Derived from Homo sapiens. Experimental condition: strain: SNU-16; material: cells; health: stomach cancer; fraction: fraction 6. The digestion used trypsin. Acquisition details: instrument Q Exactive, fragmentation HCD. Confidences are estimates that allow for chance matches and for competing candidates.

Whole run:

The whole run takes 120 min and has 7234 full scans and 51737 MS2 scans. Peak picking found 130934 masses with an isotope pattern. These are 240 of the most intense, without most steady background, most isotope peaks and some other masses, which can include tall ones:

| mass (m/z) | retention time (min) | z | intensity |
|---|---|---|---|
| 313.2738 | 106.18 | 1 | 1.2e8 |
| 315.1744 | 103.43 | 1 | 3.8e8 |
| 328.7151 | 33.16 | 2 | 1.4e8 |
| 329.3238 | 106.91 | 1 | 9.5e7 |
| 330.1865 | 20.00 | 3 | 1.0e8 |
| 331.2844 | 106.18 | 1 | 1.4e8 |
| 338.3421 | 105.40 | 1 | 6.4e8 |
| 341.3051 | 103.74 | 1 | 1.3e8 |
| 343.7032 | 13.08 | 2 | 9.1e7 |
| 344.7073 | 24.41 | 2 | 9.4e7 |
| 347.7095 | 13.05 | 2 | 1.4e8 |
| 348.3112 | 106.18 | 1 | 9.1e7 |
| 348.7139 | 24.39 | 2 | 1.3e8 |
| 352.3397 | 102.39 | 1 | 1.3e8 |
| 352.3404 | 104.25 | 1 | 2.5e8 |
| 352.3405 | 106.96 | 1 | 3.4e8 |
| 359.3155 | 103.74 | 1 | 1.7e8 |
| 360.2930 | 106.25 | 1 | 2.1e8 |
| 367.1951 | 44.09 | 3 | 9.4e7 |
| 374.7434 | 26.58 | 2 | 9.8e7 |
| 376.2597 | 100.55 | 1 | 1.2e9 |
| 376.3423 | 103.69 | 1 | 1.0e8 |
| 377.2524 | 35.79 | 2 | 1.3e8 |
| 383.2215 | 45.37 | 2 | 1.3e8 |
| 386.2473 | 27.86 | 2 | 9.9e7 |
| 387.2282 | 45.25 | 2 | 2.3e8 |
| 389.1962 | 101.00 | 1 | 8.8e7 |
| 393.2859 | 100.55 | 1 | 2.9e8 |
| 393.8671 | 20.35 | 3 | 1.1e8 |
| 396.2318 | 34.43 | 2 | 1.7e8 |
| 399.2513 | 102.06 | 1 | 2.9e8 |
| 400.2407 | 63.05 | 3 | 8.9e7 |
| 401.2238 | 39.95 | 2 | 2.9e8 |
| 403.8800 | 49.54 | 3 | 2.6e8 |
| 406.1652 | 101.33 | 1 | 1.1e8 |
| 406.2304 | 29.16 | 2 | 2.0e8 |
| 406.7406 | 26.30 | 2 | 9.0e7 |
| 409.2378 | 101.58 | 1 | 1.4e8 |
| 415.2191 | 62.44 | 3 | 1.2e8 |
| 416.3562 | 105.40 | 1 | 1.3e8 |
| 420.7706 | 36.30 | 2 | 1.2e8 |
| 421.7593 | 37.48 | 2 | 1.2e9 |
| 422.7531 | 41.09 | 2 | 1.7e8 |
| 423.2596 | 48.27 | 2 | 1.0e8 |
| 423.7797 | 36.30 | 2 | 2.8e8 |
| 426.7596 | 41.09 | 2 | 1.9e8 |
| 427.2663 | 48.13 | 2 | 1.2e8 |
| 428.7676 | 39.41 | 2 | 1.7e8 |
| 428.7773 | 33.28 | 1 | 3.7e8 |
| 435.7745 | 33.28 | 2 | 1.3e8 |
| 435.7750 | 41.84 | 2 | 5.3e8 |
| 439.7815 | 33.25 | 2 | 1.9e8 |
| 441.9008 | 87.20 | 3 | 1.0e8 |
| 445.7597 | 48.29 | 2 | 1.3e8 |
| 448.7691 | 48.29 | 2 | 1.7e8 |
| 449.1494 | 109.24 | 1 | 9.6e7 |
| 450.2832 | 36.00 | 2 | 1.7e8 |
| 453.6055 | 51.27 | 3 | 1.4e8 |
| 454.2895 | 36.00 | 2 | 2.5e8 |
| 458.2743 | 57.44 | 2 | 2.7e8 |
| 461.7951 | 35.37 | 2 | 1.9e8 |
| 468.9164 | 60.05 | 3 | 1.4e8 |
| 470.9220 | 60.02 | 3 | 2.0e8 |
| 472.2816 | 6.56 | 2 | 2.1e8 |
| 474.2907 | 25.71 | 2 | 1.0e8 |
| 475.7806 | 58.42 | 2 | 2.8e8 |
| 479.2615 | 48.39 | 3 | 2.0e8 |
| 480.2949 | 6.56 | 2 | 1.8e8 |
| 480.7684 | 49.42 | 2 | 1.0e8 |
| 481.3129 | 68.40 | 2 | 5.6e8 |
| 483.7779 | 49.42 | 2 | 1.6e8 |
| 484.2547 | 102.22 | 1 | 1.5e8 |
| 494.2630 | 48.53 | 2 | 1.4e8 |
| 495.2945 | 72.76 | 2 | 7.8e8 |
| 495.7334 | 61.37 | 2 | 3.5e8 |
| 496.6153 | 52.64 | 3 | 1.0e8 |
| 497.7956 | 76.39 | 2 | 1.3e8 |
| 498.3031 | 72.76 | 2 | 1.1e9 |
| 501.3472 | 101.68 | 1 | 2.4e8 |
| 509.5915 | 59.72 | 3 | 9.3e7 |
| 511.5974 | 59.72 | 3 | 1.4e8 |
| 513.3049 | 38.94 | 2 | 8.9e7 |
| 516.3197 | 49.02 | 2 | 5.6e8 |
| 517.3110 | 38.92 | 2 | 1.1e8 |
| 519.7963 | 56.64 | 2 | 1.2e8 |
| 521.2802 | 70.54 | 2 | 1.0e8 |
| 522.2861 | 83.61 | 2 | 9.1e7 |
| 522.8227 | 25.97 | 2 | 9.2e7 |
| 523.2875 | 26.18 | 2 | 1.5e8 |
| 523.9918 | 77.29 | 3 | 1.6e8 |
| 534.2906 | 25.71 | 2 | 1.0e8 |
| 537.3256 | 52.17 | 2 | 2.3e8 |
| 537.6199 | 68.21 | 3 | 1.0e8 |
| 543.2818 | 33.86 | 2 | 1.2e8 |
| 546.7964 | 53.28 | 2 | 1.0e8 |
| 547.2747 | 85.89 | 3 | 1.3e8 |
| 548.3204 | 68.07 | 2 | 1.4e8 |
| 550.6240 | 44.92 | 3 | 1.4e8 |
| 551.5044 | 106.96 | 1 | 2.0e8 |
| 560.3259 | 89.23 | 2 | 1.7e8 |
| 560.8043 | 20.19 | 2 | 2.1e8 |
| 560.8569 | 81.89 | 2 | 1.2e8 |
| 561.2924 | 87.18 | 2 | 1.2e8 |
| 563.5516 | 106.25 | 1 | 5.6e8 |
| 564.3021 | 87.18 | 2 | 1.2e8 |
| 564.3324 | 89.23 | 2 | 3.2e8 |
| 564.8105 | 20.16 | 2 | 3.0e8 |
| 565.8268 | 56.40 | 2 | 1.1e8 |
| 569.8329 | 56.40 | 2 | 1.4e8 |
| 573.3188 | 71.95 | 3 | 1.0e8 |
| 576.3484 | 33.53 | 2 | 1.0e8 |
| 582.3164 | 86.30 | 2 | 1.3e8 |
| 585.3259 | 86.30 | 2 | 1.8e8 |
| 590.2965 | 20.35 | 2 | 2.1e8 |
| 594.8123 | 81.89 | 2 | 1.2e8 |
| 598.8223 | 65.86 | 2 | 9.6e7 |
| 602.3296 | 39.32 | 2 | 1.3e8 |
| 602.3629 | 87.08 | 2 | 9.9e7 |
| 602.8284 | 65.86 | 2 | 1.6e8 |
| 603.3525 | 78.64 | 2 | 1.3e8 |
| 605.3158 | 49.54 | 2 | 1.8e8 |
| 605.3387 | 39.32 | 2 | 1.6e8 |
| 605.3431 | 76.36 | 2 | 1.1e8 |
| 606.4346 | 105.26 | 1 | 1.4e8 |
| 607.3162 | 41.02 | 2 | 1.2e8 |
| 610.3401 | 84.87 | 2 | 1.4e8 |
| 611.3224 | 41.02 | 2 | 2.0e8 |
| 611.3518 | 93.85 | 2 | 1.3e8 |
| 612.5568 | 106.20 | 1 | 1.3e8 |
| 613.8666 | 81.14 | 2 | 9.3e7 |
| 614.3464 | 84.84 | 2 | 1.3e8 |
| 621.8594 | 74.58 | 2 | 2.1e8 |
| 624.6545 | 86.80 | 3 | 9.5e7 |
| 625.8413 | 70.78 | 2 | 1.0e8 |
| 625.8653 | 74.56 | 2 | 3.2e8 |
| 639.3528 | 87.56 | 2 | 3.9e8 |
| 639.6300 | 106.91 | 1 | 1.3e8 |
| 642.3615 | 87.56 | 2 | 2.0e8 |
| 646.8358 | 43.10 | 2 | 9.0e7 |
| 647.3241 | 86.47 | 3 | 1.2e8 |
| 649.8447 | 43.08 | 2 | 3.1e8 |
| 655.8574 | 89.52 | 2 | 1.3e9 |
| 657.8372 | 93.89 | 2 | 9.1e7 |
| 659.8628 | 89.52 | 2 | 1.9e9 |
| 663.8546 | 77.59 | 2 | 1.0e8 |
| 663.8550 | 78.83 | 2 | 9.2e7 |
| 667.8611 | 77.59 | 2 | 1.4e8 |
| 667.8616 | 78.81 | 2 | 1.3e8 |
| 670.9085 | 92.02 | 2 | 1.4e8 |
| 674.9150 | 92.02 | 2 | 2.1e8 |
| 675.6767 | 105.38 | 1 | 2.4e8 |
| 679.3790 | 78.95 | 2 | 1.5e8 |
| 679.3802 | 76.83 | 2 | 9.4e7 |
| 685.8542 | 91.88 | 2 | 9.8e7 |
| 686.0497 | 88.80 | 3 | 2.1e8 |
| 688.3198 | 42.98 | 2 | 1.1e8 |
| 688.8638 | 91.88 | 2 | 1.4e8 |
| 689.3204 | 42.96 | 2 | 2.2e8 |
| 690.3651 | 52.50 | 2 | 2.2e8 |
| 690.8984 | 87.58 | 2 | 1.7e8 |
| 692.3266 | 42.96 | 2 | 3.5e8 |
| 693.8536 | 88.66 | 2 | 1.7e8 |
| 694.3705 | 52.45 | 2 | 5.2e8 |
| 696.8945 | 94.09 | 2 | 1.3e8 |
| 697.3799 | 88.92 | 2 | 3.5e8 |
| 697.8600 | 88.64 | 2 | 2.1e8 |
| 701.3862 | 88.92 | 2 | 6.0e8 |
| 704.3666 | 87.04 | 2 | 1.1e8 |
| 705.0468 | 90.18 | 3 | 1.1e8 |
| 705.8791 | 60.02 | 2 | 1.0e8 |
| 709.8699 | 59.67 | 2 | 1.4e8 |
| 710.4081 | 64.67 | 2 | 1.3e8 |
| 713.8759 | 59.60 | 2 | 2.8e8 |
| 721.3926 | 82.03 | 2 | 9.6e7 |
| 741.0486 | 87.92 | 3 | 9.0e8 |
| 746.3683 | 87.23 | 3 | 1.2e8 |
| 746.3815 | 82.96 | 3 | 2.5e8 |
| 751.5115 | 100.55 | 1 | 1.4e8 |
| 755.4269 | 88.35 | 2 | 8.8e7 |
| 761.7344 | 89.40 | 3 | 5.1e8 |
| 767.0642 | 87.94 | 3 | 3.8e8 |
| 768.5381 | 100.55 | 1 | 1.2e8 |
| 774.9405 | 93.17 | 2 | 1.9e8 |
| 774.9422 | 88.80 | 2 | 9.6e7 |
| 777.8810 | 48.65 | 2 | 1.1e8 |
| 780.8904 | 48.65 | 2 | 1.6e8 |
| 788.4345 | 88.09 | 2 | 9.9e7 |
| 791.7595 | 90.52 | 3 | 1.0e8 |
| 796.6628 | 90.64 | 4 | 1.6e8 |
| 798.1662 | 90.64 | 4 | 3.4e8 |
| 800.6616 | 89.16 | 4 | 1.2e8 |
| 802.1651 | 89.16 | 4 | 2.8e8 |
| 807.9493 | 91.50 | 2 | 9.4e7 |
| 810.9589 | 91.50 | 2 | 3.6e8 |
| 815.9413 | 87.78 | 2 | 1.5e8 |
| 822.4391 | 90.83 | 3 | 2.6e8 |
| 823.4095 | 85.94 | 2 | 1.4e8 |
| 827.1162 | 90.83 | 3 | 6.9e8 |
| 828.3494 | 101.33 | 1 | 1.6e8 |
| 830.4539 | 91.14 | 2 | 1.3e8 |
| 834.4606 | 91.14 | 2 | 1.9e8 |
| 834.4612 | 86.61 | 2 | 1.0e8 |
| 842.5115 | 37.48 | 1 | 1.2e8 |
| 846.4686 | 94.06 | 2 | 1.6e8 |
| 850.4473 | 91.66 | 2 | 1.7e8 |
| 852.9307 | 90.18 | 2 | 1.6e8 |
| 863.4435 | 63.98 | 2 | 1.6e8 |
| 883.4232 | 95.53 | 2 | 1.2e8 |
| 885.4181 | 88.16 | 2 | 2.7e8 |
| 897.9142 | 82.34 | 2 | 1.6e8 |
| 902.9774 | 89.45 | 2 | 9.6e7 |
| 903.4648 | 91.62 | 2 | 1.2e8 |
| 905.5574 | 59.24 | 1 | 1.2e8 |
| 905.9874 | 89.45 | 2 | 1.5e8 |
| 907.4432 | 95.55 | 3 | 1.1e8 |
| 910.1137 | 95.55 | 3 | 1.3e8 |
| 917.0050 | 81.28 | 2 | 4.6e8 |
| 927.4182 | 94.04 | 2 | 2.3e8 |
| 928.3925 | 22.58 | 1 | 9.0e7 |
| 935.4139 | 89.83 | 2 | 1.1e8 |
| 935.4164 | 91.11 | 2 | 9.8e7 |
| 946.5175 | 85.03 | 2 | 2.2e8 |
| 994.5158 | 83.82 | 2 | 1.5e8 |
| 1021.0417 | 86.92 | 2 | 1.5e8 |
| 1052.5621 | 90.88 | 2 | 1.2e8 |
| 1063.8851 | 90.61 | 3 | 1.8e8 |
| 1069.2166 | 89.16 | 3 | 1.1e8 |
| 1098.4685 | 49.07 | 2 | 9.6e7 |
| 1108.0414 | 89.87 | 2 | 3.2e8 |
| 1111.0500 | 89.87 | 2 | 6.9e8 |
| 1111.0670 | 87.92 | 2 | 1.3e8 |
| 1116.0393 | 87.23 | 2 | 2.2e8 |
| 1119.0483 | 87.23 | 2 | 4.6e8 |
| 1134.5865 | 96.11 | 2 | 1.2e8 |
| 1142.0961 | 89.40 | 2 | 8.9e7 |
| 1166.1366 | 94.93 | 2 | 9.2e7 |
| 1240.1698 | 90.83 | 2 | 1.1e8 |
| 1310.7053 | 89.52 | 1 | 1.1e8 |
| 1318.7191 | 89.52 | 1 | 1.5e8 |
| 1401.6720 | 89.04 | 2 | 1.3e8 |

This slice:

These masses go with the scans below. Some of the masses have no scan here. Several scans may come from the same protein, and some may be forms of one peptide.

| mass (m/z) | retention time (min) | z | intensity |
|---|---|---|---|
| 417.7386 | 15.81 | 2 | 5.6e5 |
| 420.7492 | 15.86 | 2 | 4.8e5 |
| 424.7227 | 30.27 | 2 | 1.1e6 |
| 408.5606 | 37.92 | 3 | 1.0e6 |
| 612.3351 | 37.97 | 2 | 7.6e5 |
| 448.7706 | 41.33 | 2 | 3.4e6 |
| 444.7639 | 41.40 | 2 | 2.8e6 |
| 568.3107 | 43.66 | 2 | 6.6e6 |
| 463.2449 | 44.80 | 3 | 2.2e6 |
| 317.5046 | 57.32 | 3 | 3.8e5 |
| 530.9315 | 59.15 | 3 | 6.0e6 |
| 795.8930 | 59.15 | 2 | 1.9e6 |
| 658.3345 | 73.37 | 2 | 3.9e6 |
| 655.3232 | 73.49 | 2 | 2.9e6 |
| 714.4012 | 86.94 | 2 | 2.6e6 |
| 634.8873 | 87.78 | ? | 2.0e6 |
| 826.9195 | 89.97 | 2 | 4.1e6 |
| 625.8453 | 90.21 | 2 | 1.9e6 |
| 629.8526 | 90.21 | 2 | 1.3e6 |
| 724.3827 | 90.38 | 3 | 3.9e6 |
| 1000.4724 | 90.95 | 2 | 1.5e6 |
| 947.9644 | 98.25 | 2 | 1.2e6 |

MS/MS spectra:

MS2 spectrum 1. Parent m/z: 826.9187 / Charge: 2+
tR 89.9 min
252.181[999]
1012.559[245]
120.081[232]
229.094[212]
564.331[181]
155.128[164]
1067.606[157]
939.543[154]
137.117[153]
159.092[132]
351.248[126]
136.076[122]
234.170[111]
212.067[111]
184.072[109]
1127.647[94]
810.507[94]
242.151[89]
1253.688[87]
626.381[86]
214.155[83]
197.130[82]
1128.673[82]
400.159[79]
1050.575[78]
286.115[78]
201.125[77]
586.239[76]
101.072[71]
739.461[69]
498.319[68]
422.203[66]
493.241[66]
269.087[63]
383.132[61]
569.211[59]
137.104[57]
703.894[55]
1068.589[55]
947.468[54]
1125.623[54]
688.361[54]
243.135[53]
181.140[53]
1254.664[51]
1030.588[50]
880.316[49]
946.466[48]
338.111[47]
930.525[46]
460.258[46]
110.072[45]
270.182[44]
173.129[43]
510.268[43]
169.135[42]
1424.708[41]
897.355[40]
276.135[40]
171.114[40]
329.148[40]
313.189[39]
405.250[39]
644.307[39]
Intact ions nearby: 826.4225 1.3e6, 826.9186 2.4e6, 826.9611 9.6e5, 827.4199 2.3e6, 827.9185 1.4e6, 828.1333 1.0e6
Peaks accounted for: 252.181 y2, 120.081 imm. F, 229.094 b2, 155.128 y1, 1067.606 y9, 939.543 y8, 137.117 y1-H2O, 159.092 imm. W, 351.248 y3, 234.170 y2-H2O, 212.067 b2-NH3, 810.507 y7, 242.151 internal LQ, 1253.688 y10, 626.381 y5, 214.155 internal LQ-CO, 197.130 internal VP, 400.159 b4, 1050.575 y9-NH3, 286.115 b3, 586.239 b5, 101.072 imm. Q, 739.461 y6, 498.319 y4, 269.087 b3-NH3, 383.132 b4-NH3, 569.211 b5-NH3, 460.258 internal ALQF, 169.135 internal VP-CO, 897.355 b8-NH3, 276.135 internal QF, 329.148 internal QEA, 313.189 internal ALQ
Top candidate: NNGNWQEALQFVPK[+8.0142] (confidence 0.99)
Source protein: tRNA methyltransferase 10 homolog C (TRMT10C, Q7L0Y3)

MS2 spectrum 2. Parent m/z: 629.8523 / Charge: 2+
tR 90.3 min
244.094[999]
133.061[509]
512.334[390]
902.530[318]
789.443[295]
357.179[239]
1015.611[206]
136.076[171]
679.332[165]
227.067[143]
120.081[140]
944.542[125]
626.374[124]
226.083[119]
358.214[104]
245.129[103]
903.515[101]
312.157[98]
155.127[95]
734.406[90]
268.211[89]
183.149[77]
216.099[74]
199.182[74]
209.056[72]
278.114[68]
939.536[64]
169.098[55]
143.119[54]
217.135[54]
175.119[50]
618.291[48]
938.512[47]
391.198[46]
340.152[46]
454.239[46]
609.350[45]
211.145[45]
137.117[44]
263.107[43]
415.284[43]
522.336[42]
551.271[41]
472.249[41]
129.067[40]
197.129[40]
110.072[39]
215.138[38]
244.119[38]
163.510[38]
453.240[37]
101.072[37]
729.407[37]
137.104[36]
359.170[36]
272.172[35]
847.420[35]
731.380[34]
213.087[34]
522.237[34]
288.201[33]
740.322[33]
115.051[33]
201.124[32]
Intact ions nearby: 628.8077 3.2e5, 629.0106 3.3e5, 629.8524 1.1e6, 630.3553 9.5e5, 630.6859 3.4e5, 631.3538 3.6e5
Peaks accounted for: 244.094 b2, 512.334 y4, 902.530 y7, 789.443 y6, 357.179 b3, 1015.611 y8, 136.076 imm. Y, 227.067 b2-NH3, 120.081 imm. F, 626.374 y5, 226.083 b2-H2O, 358.214 internal PFL, 245.129 internal PF, 155.127 y1, 268.211 y2, 216.099 a2, 278.114 internal YN, 217.135 internal PF-CO, 391.198 internal LYN, 340.152 b3-NH3, 609.350 y5-NH3, 137.117 y1-H2O, 415.284 y3, 453.240 b4-NH3, 101.072 imm. Q, 359.170 internal NPF, 522.237 internal YNPF
Top candidate: DQLLYNPFLK[+8.0142] (confidence 0.99)
Source protein: Polypeptide N-acetylgalactosaminyltransferase 3 (GALNT3, Q14435)

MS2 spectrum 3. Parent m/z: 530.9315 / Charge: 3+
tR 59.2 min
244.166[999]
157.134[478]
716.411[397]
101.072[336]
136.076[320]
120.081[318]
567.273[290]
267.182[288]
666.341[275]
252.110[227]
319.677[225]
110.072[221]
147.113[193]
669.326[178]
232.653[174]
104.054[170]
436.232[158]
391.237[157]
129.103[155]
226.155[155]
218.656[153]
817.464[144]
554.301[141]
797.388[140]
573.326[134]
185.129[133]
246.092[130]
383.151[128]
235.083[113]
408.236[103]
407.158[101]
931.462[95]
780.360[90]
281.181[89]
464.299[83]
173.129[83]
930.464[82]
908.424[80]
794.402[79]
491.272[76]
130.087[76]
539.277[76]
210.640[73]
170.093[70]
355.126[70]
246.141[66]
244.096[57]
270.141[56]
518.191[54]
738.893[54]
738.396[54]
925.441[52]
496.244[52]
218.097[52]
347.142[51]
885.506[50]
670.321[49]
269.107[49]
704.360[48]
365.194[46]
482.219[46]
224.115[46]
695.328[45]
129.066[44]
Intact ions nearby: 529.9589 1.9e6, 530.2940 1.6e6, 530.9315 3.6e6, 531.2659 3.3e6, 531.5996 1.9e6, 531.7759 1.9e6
Peaks accounted for: 244.166 y2, 157.134 a2, 101.072 imm. Q, 136.076 imm. Y, 120.081 imm. F, 567.273 b5, 666.341 b6, 252.110 internal NH, 110.072 imm. H, 147.113 y1, 669.326 y5, 104.054 imm. M, 436.232 b4, 391.237 y3, 129.103 y1-H2O, 226.155 y2-H2O, 554.301 y4, 797.388 y6, 185.129 b2, 383.151 internal NHM, 408.236 a4, 407.158 internal QDY, 780.360 y6-NH3, 908.424 y7-NH3, 794.402 b7, 130.087 y1-NH3, 539.277 a5, 244.096 internal QD, 925.441 y7, 269.107 internal HM, 365.194 internal LNH, 482.219 internal NHMV, 224.115 internal NH-CO
Top candidate: ALNHMVQQDYFPK (confidence 0.99)
Source protein: Ran GTPase-activating protein 1 (RANGAP1, P46060)

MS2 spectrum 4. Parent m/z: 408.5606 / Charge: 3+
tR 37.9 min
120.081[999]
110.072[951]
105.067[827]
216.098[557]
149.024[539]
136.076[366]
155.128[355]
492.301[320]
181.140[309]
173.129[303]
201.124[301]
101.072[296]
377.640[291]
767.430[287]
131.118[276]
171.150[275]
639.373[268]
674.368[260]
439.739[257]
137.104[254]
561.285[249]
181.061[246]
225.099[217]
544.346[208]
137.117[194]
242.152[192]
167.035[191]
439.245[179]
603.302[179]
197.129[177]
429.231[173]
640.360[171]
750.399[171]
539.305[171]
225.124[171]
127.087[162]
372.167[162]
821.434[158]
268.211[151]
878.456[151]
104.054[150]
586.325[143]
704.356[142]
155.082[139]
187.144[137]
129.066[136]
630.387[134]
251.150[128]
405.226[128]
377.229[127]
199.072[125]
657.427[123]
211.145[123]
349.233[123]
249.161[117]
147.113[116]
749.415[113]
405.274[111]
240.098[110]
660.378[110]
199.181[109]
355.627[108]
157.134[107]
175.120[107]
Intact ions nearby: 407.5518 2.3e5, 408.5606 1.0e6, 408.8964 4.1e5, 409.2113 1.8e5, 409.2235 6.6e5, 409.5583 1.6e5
Peaks accounted for: 120.081 imm. F, 110.072 imm. H, 216.098 b2, 155.128 y1, 492.301 y4, 101.072 imm. Q, 767.430 y6, 639.373 y5, 439.739 y7-NH3^2, 137.117 y1-H2O, 439.245 y7-H2O^2, 750.399 y6-NH3, 372.167 internal FSH, 268.211 y2, 878.456 y7-NH3, 199.072 b2-NH3, 749.415 y6-H2O, 405.274 y3
Top candidate: SQLQQFSHIK[+8.0142] (confidence 0.99)
Source protein: Zinc finger CCCH domain-containing protein 4 (ZC3H4, Q9UPT8)

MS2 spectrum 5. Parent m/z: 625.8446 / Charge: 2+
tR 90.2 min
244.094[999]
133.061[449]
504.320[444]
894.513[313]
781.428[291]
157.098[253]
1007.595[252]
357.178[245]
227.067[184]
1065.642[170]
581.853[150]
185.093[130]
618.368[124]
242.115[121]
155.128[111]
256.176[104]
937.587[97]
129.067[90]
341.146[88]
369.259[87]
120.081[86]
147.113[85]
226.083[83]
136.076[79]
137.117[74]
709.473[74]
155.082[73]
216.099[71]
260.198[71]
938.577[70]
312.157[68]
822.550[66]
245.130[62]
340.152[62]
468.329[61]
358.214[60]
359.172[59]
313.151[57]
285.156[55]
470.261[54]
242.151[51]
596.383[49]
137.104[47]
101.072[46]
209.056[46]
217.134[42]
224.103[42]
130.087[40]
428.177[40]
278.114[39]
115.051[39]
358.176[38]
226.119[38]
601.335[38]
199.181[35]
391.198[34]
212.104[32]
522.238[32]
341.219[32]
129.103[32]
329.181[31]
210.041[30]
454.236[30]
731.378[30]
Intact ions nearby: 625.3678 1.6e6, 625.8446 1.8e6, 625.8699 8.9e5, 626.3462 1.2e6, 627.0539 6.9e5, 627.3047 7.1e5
Relative to scan 2, the neutral mass is about 8.02 Da lighter. The peaks in common include scan 2's b2 and b3. Shifted by that mass: that scan's y1 to 147.113, y2 to 260.198, y4 to 504.320, y5 to 618.368, y6 to 781.428.
Peaks accounted for: 244.094 b2, 504.320 y4, 894.513 y7, 781.428 y6, 1007.595 y8, 357.178 b3, 227.067 b2-NH3, 618.368 y5, 120.081 imm. F, 147.113 y1, 226.083 b2-H2O, 136.076 imm. Y, 216.099 a2, 260.198 y2, 245.130 internal PF, 340.152 b3-NH3, 358.214 internal PFL, 359.172 internal NPF, 470.261 b4, 242.151 internal QL, 101.072 imm. Q, 217.134 internal PF-CO, 130.087 y1-NH3, 278.114 internal YN, 601.335 y5-NH3, 391.198 internal LYN, 212.104 internal NP, 522.238 internal YNPF, 129.103 y1-H2O, 329.181 a3
Top candidate: DQLLYNPFLK (confidence 0.99)
Source protein: Polypeptide N-acetylgalactosaminyltransferase 3 (GALNT3, Q14435)

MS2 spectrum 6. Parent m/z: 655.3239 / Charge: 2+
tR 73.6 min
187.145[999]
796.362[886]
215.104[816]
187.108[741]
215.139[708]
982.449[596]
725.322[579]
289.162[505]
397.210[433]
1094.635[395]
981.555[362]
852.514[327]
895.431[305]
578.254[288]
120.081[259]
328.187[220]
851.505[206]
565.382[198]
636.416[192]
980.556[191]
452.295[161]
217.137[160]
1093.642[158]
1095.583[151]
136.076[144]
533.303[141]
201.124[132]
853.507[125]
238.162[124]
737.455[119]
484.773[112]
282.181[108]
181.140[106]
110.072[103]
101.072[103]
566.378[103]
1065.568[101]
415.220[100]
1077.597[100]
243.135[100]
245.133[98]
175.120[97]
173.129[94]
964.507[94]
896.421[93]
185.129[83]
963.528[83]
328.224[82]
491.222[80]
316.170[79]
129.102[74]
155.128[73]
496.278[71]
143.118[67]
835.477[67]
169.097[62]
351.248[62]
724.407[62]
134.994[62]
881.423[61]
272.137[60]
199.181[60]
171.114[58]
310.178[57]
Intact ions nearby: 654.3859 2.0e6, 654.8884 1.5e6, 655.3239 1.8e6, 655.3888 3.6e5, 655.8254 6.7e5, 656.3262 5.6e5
Peaks accounted for: 796.362 y7, 215.104 b2, 187.108 a2, 725.322 y6, 289.162 y2, 397.210 b4-H2O, 895.431 y8, 578.254 y5, 120.081 imm. F, 328.187 b3, 201.124 internal LS, 415.220 b4, 175.120 y1, 173.129 internal LS-CO, 491.222 y4, 496.278 b5-H2O, 143.118 internal VA-CO, 272.137 y2-NH3, 171.114 internal VA, 310.178 b3-H2O
Top candidate: DVLSVAFSSDNR (confidence 0.99)
Source protein: Small ribosomal subunit protein RACK1 (RACK1, P63244)

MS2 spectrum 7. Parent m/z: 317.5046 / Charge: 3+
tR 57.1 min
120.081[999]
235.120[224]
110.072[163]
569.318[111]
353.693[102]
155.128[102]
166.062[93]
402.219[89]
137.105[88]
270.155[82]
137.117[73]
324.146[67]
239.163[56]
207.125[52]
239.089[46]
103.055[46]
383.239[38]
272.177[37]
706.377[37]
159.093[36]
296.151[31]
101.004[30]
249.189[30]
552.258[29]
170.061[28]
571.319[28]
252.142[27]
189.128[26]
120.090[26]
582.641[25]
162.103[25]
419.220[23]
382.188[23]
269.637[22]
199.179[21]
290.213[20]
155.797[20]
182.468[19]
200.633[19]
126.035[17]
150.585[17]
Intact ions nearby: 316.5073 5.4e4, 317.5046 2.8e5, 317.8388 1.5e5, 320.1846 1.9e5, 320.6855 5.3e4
Peaks accounted for: 120.081 imm. F, 235.120 internal PH, 110.072 imm. H, 569.318 y4, 353.693 y5^2, 155.128 y1, 402.219 y6^2, 270.155 y2, 137.117 y1-H2O, 324.146 internal HW, 207.125 internal PH-CO, 383.239 y3, 706.377 y5, 159.093 imm. W, 296.151 internal HW-CO, 552.258 internal HWLD, 252.142 y2-H2O, 382.188 b3
Top candidate: FPHWLDK[+8.0142] (confidence 0.99)
Source protein: STEAP1 protein (STEAP1, Q9UHE8) (or a close relative)

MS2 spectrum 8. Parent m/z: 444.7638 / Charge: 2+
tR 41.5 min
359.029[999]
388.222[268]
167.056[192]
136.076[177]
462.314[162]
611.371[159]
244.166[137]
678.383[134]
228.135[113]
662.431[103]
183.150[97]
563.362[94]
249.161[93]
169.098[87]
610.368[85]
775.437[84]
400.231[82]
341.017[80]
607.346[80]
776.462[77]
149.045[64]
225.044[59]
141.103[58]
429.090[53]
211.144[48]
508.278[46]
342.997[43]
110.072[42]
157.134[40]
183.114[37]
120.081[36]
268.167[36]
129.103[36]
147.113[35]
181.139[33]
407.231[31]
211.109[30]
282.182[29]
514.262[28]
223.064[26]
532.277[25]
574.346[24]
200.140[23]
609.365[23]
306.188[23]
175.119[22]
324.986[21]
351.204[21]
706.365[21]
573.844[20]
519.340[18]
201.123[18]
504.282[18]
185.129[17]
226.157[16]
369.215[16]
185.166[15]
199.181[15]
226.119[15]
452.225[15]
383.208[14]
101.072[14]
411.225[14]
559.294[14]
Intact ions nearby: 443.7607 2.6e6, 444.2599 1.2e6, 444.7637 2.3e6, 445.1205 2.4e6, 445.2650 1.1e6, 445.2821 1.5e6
Peaks accounted for: 388.222 y7^2, 136.076 imm. Y, 244.166 y2, 678.383 y6, 183.150 a2, 775.437 y7, 607.346 y5, 211.144 b2, 508.278 y4, 268.167 internal PAV, 129.103 y1-H2O, 147.113 y1, 407.231 y3, 282.182 b3, 532.277 internal PAVTY, 226.157 y2-H2O, 369.215 internal PAVT
Top candidate: IPAVTYPK (confidence 0.99)
Source protein: tRNA methyltransferase 10 homolog C (TRMT10C, Q7L0Y3)

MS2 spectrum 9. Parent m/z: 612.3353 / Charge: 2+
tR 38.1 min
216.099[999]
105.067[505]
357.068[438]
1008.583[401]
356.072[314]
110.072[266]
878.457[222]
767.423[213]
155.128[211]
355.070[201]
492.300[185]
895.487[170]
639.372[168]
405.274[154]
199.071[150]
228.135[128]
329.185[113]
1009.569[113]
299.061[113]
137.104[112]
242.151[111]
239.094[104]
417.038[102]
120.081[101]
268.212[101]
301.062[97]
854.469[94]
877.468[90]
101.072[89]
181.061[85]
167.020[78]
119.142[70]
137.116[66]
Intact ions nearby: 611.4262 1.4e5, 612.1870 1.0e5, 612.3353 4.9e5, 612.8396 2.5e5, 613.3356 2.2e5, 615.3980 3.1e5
The same neutral mass as scan 4, at another charge and at about the same time. Recurring here: that scan's b2, y1, y2, y3, y4, y5 and y6.
Peaks accounted for: 216.099 b2, 1008.583 y8, 110.072 imm. H, 878.457 y7-NH3, 767.423 y6, 155.128 y1, 492.300 y4, 895.487 y7, 639.372 y5, 405.274 y3, 199.071 b2-NH3, 329.185 b3, 242.151 internal QL, 120.081 imm. F, 268.212 y2, 877.468 y7-H2O, 101.072 imm. Q, 137.116 y1-H2O
Top candidate: SQLQQFSHIK[+8.0142] (confidence 0.99)
Source protein: Zinc finger CCCH domain-containing protein 4 (ZC3H4, Q9UPT8)

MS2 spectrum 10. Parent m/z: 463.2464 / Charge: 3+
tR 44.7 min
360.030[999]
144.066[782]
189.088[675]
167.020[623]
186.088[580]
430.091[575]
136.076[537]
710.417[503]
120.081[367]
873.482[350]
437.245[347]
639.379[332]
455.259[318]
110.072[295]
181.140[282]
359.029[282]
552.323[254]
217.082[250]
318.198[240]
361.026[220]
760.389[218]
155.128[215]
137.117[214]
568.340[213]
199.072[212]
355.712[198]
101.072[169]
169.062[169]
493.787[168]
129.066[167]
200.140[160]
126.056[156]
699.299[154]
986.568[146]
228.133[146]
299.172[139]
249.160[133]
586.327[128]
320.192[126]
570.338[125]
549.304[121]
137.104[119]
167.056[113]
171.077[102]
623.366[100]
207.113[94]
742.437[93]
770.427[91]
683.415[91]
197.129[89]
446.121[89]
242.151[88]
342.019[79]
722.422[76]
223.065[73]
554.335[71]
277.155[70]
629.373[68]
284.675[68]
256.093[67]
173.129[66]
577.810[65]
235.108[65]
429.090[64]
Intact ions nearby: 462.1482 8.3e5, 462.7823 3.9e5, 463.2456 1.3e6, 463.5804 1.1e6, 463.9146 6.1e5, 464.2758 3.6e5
Peaks accounted for: 189.088 a2, 186.088 internal GQ, 136.076 imm. Y, 710.417 y6, 873.482 y7, 437.245 y7^2, 639.379 y5, 455.259 y3, 110.072 imm. H, 181.140 y1, 217.082 b2, 318.198 y2, 568.340 y4, 199.072 b2-H2O, 355.712 y6^2, 101.072 imm. Q, 493.787 y8^2, 986.568 y8, 228.133 y3^2, 299.172 internal GQL, 249.160 internal LY-CO, 586.327 y10^2, 320.192 y5^2, 549.304 y9-NH3^2, 207.113 internal YA-CO, 242.151 internal QL, 277.155 internal LY, 284.675 y4^2, 256.093 b3-H2O, 577.810 y10-NH3^2, 235.108 internal YA
Top candidate: DTGQLYAALHHR[+6.0201] (confidence 0.99)
Source protein: Ran-binding protein 3 (RANBP3, Q9H6Z4)

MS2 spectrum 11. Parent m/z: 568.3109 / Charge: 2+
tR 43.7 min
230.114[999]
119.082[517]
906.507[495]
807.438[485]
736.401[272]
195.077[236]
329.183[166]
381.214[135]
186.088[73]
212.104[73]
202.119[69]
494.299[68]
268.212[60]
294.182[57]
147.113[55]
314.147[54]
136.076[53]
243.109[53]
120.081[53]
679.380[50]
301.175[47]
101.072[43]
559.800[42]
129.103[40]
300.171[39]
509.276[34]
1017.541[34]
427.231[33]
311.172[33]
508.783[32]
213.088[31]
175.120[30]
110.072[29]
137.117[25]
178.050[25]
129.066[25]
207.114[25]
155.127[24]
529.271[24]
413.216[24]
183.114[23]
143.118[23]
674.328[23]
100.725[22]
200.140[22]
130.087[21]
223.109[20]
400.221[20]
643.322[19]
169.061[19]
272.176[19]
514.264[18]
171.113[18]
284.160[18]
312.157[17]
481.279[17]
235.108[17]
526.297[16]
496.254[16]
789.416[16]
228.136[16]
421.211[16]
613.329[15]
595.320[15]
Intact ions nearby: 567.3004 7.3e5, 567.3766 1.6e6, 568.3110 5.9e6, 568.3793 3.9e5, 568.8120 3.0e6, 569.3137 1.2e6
Peaks accounted for: 230.114 b2, 906.507 y9, 807.438 y8, 736.401 y7, 329.183 b3, 381.214 y3, 186.088 internal GQ, 212.104 b2-H2O, 202.119 a2, 494.299 y4, 294.182 y2, 147.113 y1, 314.147 internal AGGQ, 243.109 internal GGQ, 120.081 imm. F, 679.380 y6, 101.072 imm. Q, 559.800 prec-NH3^2, 129.103 y1-H2O, 509.276 y10-NH3^2, 1017.541 y10-NH3, 311.172 b3-H2O, 508.783 y10-H2O^2, 213.088 b2-NH3, 129.066 internal AG, 207.114 internal SF-CO, 143.118 internal VA-CO, 200.140 internal QV-CO, 130.087 y1-NH3, 400.221 b4, 514.264 b6, 171.113 internal VA, 312.157 b3-NH3, 235.108 internal SF, 496.254 b6-H2O, 228.136 internal QV
Top candidate: TQVAGGQLSFK (confidence 0.99)
Source protein: Ran GTPase-activating protein 1 (RANGAP1, P46060)

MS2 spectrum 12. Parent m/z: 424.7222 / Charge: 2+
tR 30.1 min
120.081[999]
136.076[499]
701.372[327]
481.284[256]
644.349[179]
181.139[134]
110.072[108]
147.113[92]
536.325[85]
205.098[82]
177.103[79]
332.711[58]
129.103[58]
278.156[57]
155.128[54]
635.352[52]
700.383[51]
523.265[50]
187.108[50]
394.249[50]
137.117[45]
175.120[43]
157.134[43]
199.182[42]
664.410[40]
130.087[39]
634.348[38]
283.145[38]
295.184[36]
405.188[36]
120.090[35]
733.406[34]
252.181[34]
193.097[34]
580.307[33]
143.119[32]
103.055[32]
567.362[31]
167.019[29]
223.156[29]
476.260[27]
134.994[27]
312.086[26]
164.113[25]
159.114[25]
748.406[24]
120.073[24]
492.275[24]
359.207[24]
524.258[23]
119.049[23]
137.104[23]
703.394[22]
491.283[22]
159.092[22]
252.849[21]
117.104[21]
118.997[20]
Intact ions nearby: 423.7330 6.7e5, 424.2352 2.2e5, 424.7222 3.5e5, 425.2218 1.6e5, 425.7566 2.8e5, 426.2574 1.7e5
Peaks accounted for: 120.081 imm. F, 136.076 imm. Y, 701.372 y6, 481.284 y4, 644.349 y5, 181.139 y1, 205.098 b2, 177.103 a2, 278.156 y2-NH3, 187.108 internal SV, 394.249 y3, 295.184 y2, 164.113 y1-NH3, 159.114 internal SV-CO
Top candidate: FGYSVNR[+6.0201] (confidence 0.99)
Source protein: Nucleolar protein 16 (NOP16, Q9Y3C1)

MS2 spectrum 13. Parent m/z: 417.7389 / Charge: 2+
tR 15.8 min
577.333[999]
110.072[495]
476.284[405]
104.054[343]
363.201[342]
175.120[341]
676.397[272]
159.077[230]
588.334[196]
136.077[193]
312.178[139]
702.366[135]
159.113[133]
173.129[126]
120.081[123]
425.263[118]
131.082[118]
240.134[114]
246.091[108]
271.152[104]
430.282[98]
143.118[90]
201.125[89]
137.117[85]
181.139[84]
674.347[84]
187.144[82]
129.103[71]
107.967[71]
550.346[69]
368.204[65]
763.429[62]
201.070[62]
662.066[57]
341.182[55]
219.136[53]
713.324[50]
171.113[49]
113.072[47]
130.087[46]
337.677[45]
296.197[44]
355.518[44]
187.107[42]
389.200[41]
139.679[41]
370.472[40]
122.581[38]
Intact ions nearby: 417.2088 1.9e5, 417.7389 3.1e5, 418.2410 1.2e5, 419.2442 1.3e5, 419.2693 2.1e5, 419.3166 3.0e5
Peaks accounted for: 577.333 y5, 476.284 y4, 363.201 y3, 175.120 y1, 676.397 y6, 159.077 b2, 159.113 internal SV-CO, 173.129 internal VT-CO, 131.082 a2, 240.134 b3-H2O, 201.125 internal VT, 763.429 y7, 341.182 b4-H2O, 187.107 internal SV
Top candidate: ASVTITSR (confidence 0.99)
Source protein: Lipoamide acyltransferase component of branched-chain alpha-keto acid dehydrogenase complex, mitochondrial (DBT, P11182)

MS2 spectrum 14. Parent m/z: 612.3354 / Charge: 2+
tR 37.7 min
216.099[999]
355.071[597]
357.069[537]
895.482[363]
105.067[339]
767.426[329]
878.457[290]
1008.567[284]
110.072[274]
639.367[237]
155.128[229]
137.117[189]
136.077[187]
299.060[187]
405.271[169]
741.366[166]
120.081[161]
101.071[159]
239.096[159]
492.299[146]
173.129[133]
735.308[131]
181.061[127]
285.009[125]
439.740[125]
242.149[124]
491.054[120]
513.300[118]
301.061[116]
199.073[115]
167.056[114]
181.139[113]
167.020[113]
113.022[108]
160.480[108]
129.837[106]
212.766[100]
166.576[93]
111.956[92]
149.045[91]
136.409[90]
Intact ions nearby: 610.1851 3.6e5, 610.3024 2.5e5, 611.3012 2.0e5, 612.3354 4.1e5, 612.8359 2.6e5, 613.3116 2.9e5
The same precursor as scan 9 and at about the same time. Recurring here: that scan's b2, y1, y3, y4, y5, y6, y7 and y8.
Peaks accounted for: 216.099 b2, 895.482 y7, 767.426 y6, 878.457 y7-NH3, 1008.567 y8, 110.072 imm. H, 639.367 y5, 155.128 y1, 137.117 y1-H2O, 405.271 y3, 120.081 imm. F, 101.071 imm. Q, 492.299 y4, 439.740 y7-NH3^2, 242.149 internal QL, 199.073 b2-NH3
Top candidate: SQLQQFSHIK[+8.0142] (confidence 0.99)
Source protein: Zinc finger CCCH domain-containing protein 4 (ZC3H4, Q9UPT8)

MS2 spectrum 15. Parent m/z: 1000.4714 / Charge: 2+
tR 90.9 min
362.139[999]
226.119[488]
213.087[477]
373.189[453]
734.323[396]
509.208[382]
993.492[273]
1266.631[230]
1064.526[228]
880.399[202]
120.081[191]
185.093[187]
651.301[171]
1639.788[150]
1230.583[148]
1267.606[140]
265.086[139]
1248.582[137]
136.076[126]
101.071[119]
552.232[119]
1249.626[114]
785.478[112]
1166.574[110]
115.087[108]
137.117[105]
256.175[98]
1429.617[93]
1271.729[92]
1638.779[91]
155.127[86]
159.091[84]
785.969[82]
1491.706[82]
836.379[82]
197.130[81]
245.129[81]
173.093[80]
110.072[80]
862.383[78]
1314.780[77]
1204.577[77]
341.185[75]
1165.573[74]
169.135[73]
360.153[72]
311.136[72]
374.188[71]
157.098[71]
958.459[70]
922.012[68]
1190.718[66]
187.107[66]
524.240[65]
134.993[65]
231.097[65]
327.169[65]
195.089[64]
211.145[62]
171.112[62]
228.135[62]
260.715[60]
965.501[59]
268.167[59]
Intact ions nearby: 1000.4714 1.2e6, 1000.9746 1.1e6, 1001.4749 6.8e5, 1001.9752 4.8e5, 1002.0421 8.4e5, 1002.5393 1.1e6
Peaks accounted for: 362.139 y3, 226.119 internal PQ, 213.087 internal PD, 373.189 internal PQF, 734.323 y6, 509.208 y4, 993.492 b9, 1266.631 b12, 1064.526 b10, 880.399 b8, 120.081 imm. F, 185.093 internal PD-CO, 651.301 b6, 1639.788 b15 M+1, 1230.583 y11-H2O, 265.086 y2, 1248.582 y11, 101.071 imm. Q, 552.232 b5, 1638.779 b15, 159.091 imm. W, 245.129 internal FP, 173.093 internal AT, 110.072 imm. H, 862.383 b8-H2O, 1165.573 b11, 360.153 internal FPD, 524.240 a5, 327.169 internal TPQ, 195.089 b2, 965.501 a9
Top candidate: GHNGWVTQIATTPQFPDM (confidence 0.99)
Source protein: Small ribosomal subunit protein RACK1 (RACK1, P63244)

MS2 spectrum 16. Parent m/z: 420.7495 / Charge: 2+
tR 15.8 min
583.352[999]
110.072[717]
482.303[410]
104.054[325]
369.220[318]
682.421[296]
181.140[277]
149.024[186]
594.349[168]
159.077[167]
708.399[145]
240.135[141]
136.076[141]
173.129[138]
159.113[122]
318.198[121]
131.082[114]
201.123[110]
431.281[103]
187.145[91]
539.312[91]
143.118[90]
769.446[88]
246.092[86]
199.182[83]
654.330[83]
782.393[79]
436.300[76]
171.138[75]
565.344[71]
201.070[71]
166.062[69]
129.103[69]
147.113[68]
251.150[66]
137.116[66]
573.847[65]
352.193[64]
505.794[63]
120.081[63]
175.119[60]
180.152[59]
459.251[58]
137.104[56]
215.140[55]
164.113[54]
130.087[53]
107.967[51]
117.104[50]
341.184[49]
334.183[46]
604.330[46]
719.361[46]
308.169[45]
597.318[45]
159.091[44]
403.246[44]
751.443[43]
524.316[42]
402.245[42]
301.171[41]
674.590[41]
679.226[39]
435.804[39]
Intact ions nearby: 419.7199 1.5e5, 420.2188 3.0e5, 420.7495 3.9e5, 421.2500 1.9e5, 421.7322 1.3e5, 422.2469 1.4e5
Compared with scan 13, this peptide measures about 6.02 Da heavier. The peaks in common include that scan's b2. Moved by the same mass: scan 13's y1 to 181.140, y3 to 369.220, y4 to 482.303, y5 to 583.352, y6 to 682.421.
Peaks accounted for: 583.352 y5, 482.303 y4, 369.220 y3, 682.421 y6, 181.140 y1, 159.077 b2, 240.135 b3-H2O, 173.129 internal VT-CO, 131.082 a2, 201.123 internal VT, 187.145 internal TI-CO, 769.446 y7, 565.344 y5-H2O, 352.193 y3-NH3, 215.140 internal TI, 164.113 y1-NH3, 341.184 b4-H2O, 751.443 y7-H2O
Top candidate: ASVTITSR[+6.0201] (confidence 0.99)
Source protein: Lipoamide acyltransferase component of branched-chain alpha-keto acid dehydrogenase complex, mitochondrial (DBT, P11182)

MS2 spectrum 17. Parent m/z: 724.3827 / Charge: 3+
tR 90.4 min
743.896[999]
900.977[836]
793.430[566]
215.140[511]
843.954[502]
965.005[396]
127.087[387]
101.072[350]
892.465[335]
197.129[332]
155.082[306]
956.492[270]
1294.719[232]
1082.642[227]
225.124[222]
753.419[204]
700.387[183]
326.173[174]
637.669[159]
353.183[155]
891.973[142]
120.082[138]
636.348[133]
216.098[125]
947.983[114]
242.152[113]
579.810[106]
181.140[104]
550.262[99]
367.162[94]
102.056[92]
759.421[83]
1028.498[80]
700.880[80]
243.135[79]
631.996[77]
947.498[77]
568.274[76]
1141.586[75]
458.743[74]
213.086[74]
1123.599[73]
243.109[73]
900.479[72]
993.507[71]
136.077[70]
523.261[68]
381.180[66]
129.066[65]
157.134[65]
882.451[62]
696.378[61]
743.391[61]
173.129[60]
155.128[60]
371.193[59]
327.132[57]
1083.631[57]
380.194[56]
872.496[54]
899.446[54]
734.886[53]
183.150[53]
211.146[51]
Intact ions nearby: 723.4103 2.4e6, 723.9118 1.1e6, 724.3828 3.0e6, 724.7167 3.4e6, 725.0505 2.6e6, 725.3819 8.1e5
Peaks accounted for: 743.896 y12^2, 900.977 y15^2, 793.430 y13^2, 215.140 a2, 843.954 y14^2, 965.005 y16^2, 101.072 imm. Q, 892.465 y15-NH3^2, 956.492 y16-NH3^2, 225.124 b2-H2O, 700.387 y11^2, 353.183 b3-H2O, 891.973 y15-H2O^2, 636.348 y10^2, 216.098 internal NT, 242.152 internal LQ, 579.810 y9^2, 181.140 y1, 102.056 a1, 1028.498 y8-NH3, 243.135 b2, 568.274 b5-H2O, 1141.586 y9-NH3, 458.743 y7^2, 243.109 internal QN, 523.261 y8^2, 371.193 b3, 899.446 y7-NH3, 734.886 y12-H2O^2
Top candidate: ELQNTVSQLLESEGWNR[+6.0201]R[+6.0201] (confidence 0.99)
Source protein: tRNA methyltransferase 10 homolog C (TRMT10C, Q7L0Y3)

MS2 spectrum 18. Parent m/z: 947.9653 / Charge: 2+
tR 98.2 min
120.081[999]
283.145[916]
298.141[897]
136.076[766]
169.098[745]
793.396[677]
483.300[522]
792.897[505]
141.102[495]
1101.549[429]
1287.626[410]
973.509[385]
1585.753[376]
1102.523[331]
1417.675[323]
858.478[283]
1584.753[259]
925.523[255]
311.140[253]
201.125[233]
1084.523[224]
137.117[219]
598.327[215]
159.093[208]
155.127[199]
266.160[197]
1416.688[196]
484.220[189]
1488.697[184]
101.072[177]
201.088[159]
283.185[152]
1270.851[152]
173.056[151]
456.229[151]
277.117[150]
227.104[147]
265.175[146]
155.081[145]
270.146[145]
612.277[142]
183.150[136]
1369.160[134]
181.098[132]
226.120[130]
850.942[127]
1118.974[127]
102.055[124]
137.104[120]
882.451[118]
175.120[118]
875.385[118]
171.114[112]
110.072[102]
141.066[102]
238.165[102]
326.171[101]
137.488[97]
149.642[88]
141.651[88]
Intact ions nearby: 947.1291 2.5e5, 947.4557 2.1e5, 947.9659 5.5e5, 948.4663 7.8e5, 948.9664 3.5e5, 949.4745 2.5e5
Peaks accounted for: 120.081 imm. F, 283.145 a2, 298.141 internal PAE, 136.076 imm. Y, 169.098 internal PA, 793.396 y13^2 M+1, 483.300 y4, 792.897 y13^2, 141.102 internal PA-CO, 1101.549 y9, 1287.626 y10, 973.509 y8, 1585.753 y13 M+1, 858.478 y7, 1584.753 y13, 311.140 b2, 201.125 internal SL, 1084.523 y9-NH3, 137.117 y1-H2O, 598.327 y5, 159.093 imm. W, 155.127 y1, 266.160 y2-NH3, 1416.688 y11, 484.220 internal PAEW, 101.072 imm. Q, 201.088 internal AE, 283.185 y2, 265.175 y2-H2O, 612.277 internal PAEWQ, 102.055 imm. E
Top candidate: FYPAEWQDFLDSLQK[+8.0142] (confidence 0.99)
Source protein: Nucleolar protein 16 (NOP16, Q9Y3C1)

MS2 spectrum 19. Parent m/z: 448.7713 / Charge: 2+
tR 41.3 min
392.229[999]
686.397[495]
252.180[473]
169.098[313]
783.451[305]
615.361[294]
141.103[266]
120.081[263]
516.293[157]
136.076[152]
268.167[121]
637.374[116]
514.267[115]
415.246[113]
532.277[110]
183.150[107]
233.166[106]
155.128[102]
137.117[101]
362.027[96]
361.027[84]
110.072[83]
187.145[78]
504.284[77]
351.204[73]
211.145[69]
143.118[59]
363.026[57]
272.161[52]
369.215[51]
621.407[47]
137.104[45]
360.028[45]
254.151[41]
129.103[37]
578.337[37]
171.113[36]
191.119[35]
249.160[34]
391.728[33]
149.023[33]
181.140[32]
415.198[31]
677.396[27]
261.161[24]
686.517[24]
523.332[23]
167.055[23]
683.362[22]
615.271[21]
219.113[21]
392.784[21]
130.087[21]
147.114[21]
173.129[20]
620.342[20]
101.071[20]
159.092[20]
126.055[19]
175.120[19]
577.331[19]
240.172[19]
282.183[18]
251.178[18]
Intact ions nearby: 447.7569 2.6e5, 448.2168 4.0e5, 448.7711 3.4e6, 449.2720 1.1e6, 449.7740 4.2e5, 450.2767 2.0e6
Against scan 8, the neutral mass is about 8.01 Da heavier. The peaks in common include scan 8's b2 and b3. Moved by the same mass: that scan's y1 to 155.128, y2 to 252.180, y3 to 415.246, y4 to 516.293, y5 to 615.361.
Peaks accounted for: 392.229 y7^2, 686.397 y6, 252.180 y2, 169.098 internal PA, 783.451 y7, 615.361 y5, 141.103 internal PA-CO, 516.293 y4, 136.076 imm. Y, 268.167 internal PAV, 415.246 y3, 532.277 internal PAVTY, 183.150 a2, 155.128 y1, 137.117 y1-H2O, 211.145 b2, 143.118 internal AV-CO, 272.161 internal AVT, 369.215 internal PAVT, 254.151 internal AVT-H2O, 171.113 internal AV, 282.183 b3
Top candidate: IPAVTYPK[+8.0142] (confidence 0.99)
Source protein: tRNA methyltransferase 10 homolog C (TRMT10C, Q7L0Y3)

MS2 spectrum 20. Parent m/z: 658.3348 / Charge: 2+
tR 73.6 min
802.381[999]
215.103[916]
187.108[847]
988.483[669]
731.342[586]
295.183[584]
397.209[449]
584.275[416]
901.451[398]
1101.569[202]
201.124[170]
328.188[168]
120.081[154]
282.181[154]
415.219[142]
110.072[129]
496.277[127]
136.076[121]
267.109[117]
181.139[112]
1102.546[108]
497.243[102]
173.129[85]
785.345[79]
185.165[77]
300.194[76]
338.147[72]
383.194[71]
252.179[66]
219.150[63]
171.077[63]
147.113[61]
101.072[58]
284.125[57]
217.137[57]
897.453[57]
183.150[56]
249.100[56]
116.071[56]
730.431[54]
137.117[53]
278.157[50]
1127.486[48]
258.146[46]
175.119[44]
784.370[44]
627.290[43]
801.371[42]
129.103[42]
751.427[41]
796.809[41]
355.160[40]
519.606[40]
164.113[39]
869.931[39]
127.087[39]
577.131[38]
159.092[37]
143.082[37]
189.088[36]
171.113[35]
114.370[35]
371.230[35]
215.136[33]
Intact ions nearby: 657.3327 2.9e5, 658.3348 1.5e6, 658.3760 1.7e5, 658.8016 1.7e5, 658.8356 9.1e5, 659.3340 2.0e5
Against scan 6, this peptide measures about 6.02 Da heavier. Shared peaks include that scan's b2, b3 and b4. Moved by the same mass: that scan's y1 to 181.139, y2 to 295.183, y4 to 497.243, y5 to 584.275, y6 to 731.342.
Peaks accounted for: 802.381 y7, 215.103 b2, 187.108 a2, 988.483 y9, 731.342 y6, 295.183 y2, 397.209 b4-H2O, 584.275 y5, 901.451 y8, 1101.569 y10, 201.124 internal LS, 328.188 b3, 120.081 imm. F, 415.219 b4, 496.277 b5-H2O, 181.139 y1, 497.243 y4, 173.129 internal LS-CO, 300.194 a3, 278.157 y2-NH3, 258.146 internal SVA, 784.370 y7-H2O, 164.113 y1-NH3, 171.113 internal VA, 371.230 internal LSVA
Top candidate: DVLSVAFSSDNR[+6.0201] (confidence 0.99)
Source protein: Small ribosomal subunit protein RACK1 (RACK1, P63244)

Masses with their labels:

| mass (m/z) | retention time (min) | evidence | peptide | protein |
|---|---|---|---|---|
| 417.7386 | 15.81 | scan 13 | ASVTITSR | DBT |
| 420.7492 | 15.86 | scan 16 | ASVTITSR[+6.0201] | DBT |
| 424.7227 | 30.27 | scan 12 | FGYSVNR[+6.0201] | NOP16 |
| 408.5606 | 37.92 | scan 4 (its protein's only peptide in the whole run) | SQLQQFSHIK[+8.0142] | ZC3H4 (rests on one peptide) |
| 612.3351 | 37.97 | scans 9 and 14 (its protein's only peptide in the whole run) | SQLQQFSHIK[+8.0142] | ZC3H4 (rests on one peptide) |
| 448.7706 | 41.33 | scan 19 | IPAVTYPK[+8.0142] | TRMT10C |
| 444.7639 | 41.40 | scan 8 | IPAVTYPK | TRMT10C |
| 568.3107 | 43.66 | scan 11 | TQVAGGQLSFK | RANGAP1 |
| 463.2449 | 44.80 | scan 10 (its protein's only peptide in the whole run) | DTGQLYAALHHR[+6.0201] | RANBP3 (rests on one peptide) |
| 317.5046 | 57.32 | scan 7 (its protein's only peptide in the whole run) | FPHWLDK[+8.0142] | STEAP1 (or a close relative) (rests on one peptide) |
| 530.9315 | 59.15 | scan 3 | ALNHMVQQDYFPK | RANGAP1 |
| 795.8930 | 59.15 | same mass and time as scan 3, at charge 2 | ALNHMVQQDYFPK | RANGAP1 |
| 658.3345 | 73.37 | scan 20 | DVLSVAFSSDNR[+6.0201] | RACK1 |
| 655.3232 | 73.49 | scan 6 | DVLSVAFSSDNR | RACK1 |
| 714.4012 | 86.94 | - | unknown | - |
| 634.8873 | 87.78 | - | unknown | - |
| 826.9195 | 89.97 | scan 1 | NNGNWQEALQFVPK[+8.0142] | TRMT10C |
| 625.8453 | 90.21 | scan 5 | DQLLYNPFLK | GALNT3 |
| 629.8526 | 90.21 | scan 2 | DQLLYNPFLK[+8.0142] | GALNT3 |
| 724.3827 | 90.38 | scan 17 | ELQNTVSQLLESEGWNR[+6.0201]R[+6.0201] | TRMT10C |
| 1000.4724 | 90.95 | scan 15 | GHNGWVTQIATTPQFPDM | RACK1 |
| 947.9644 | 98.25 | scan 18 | FYPAEWQDFLDSLQK[+8.0142] | NOP16 |

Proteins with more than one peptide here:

- Scans 1, 8, 17 and 19: 3 peptides of tRNA methyltransferase 10 homolog C (TRMT10C, Q7L0Y3). These scans cover residues 44-51, 219-236 and 365-378 of its 403 residues.
- Scans 3 and 11: 2 peptides of Ran GTPase-activating protein 1 (RANGAP1, P46060). These scans cover residues 16-26 and 541-553 of its 587 residues.
- Scans 6, 15 and 20: 2 peptides of Small ribosomal subunit protein RACK1 (RACK1, P63244). These scans cover residues 13-30 and 107-118 of its 317 residues.
- Scans 12 and 18: 2 peptides of Nucleolar protein 16 (NOP16, Q9Y3C1). These scans cover residues 13-19 and 158-172 of its 178 residues.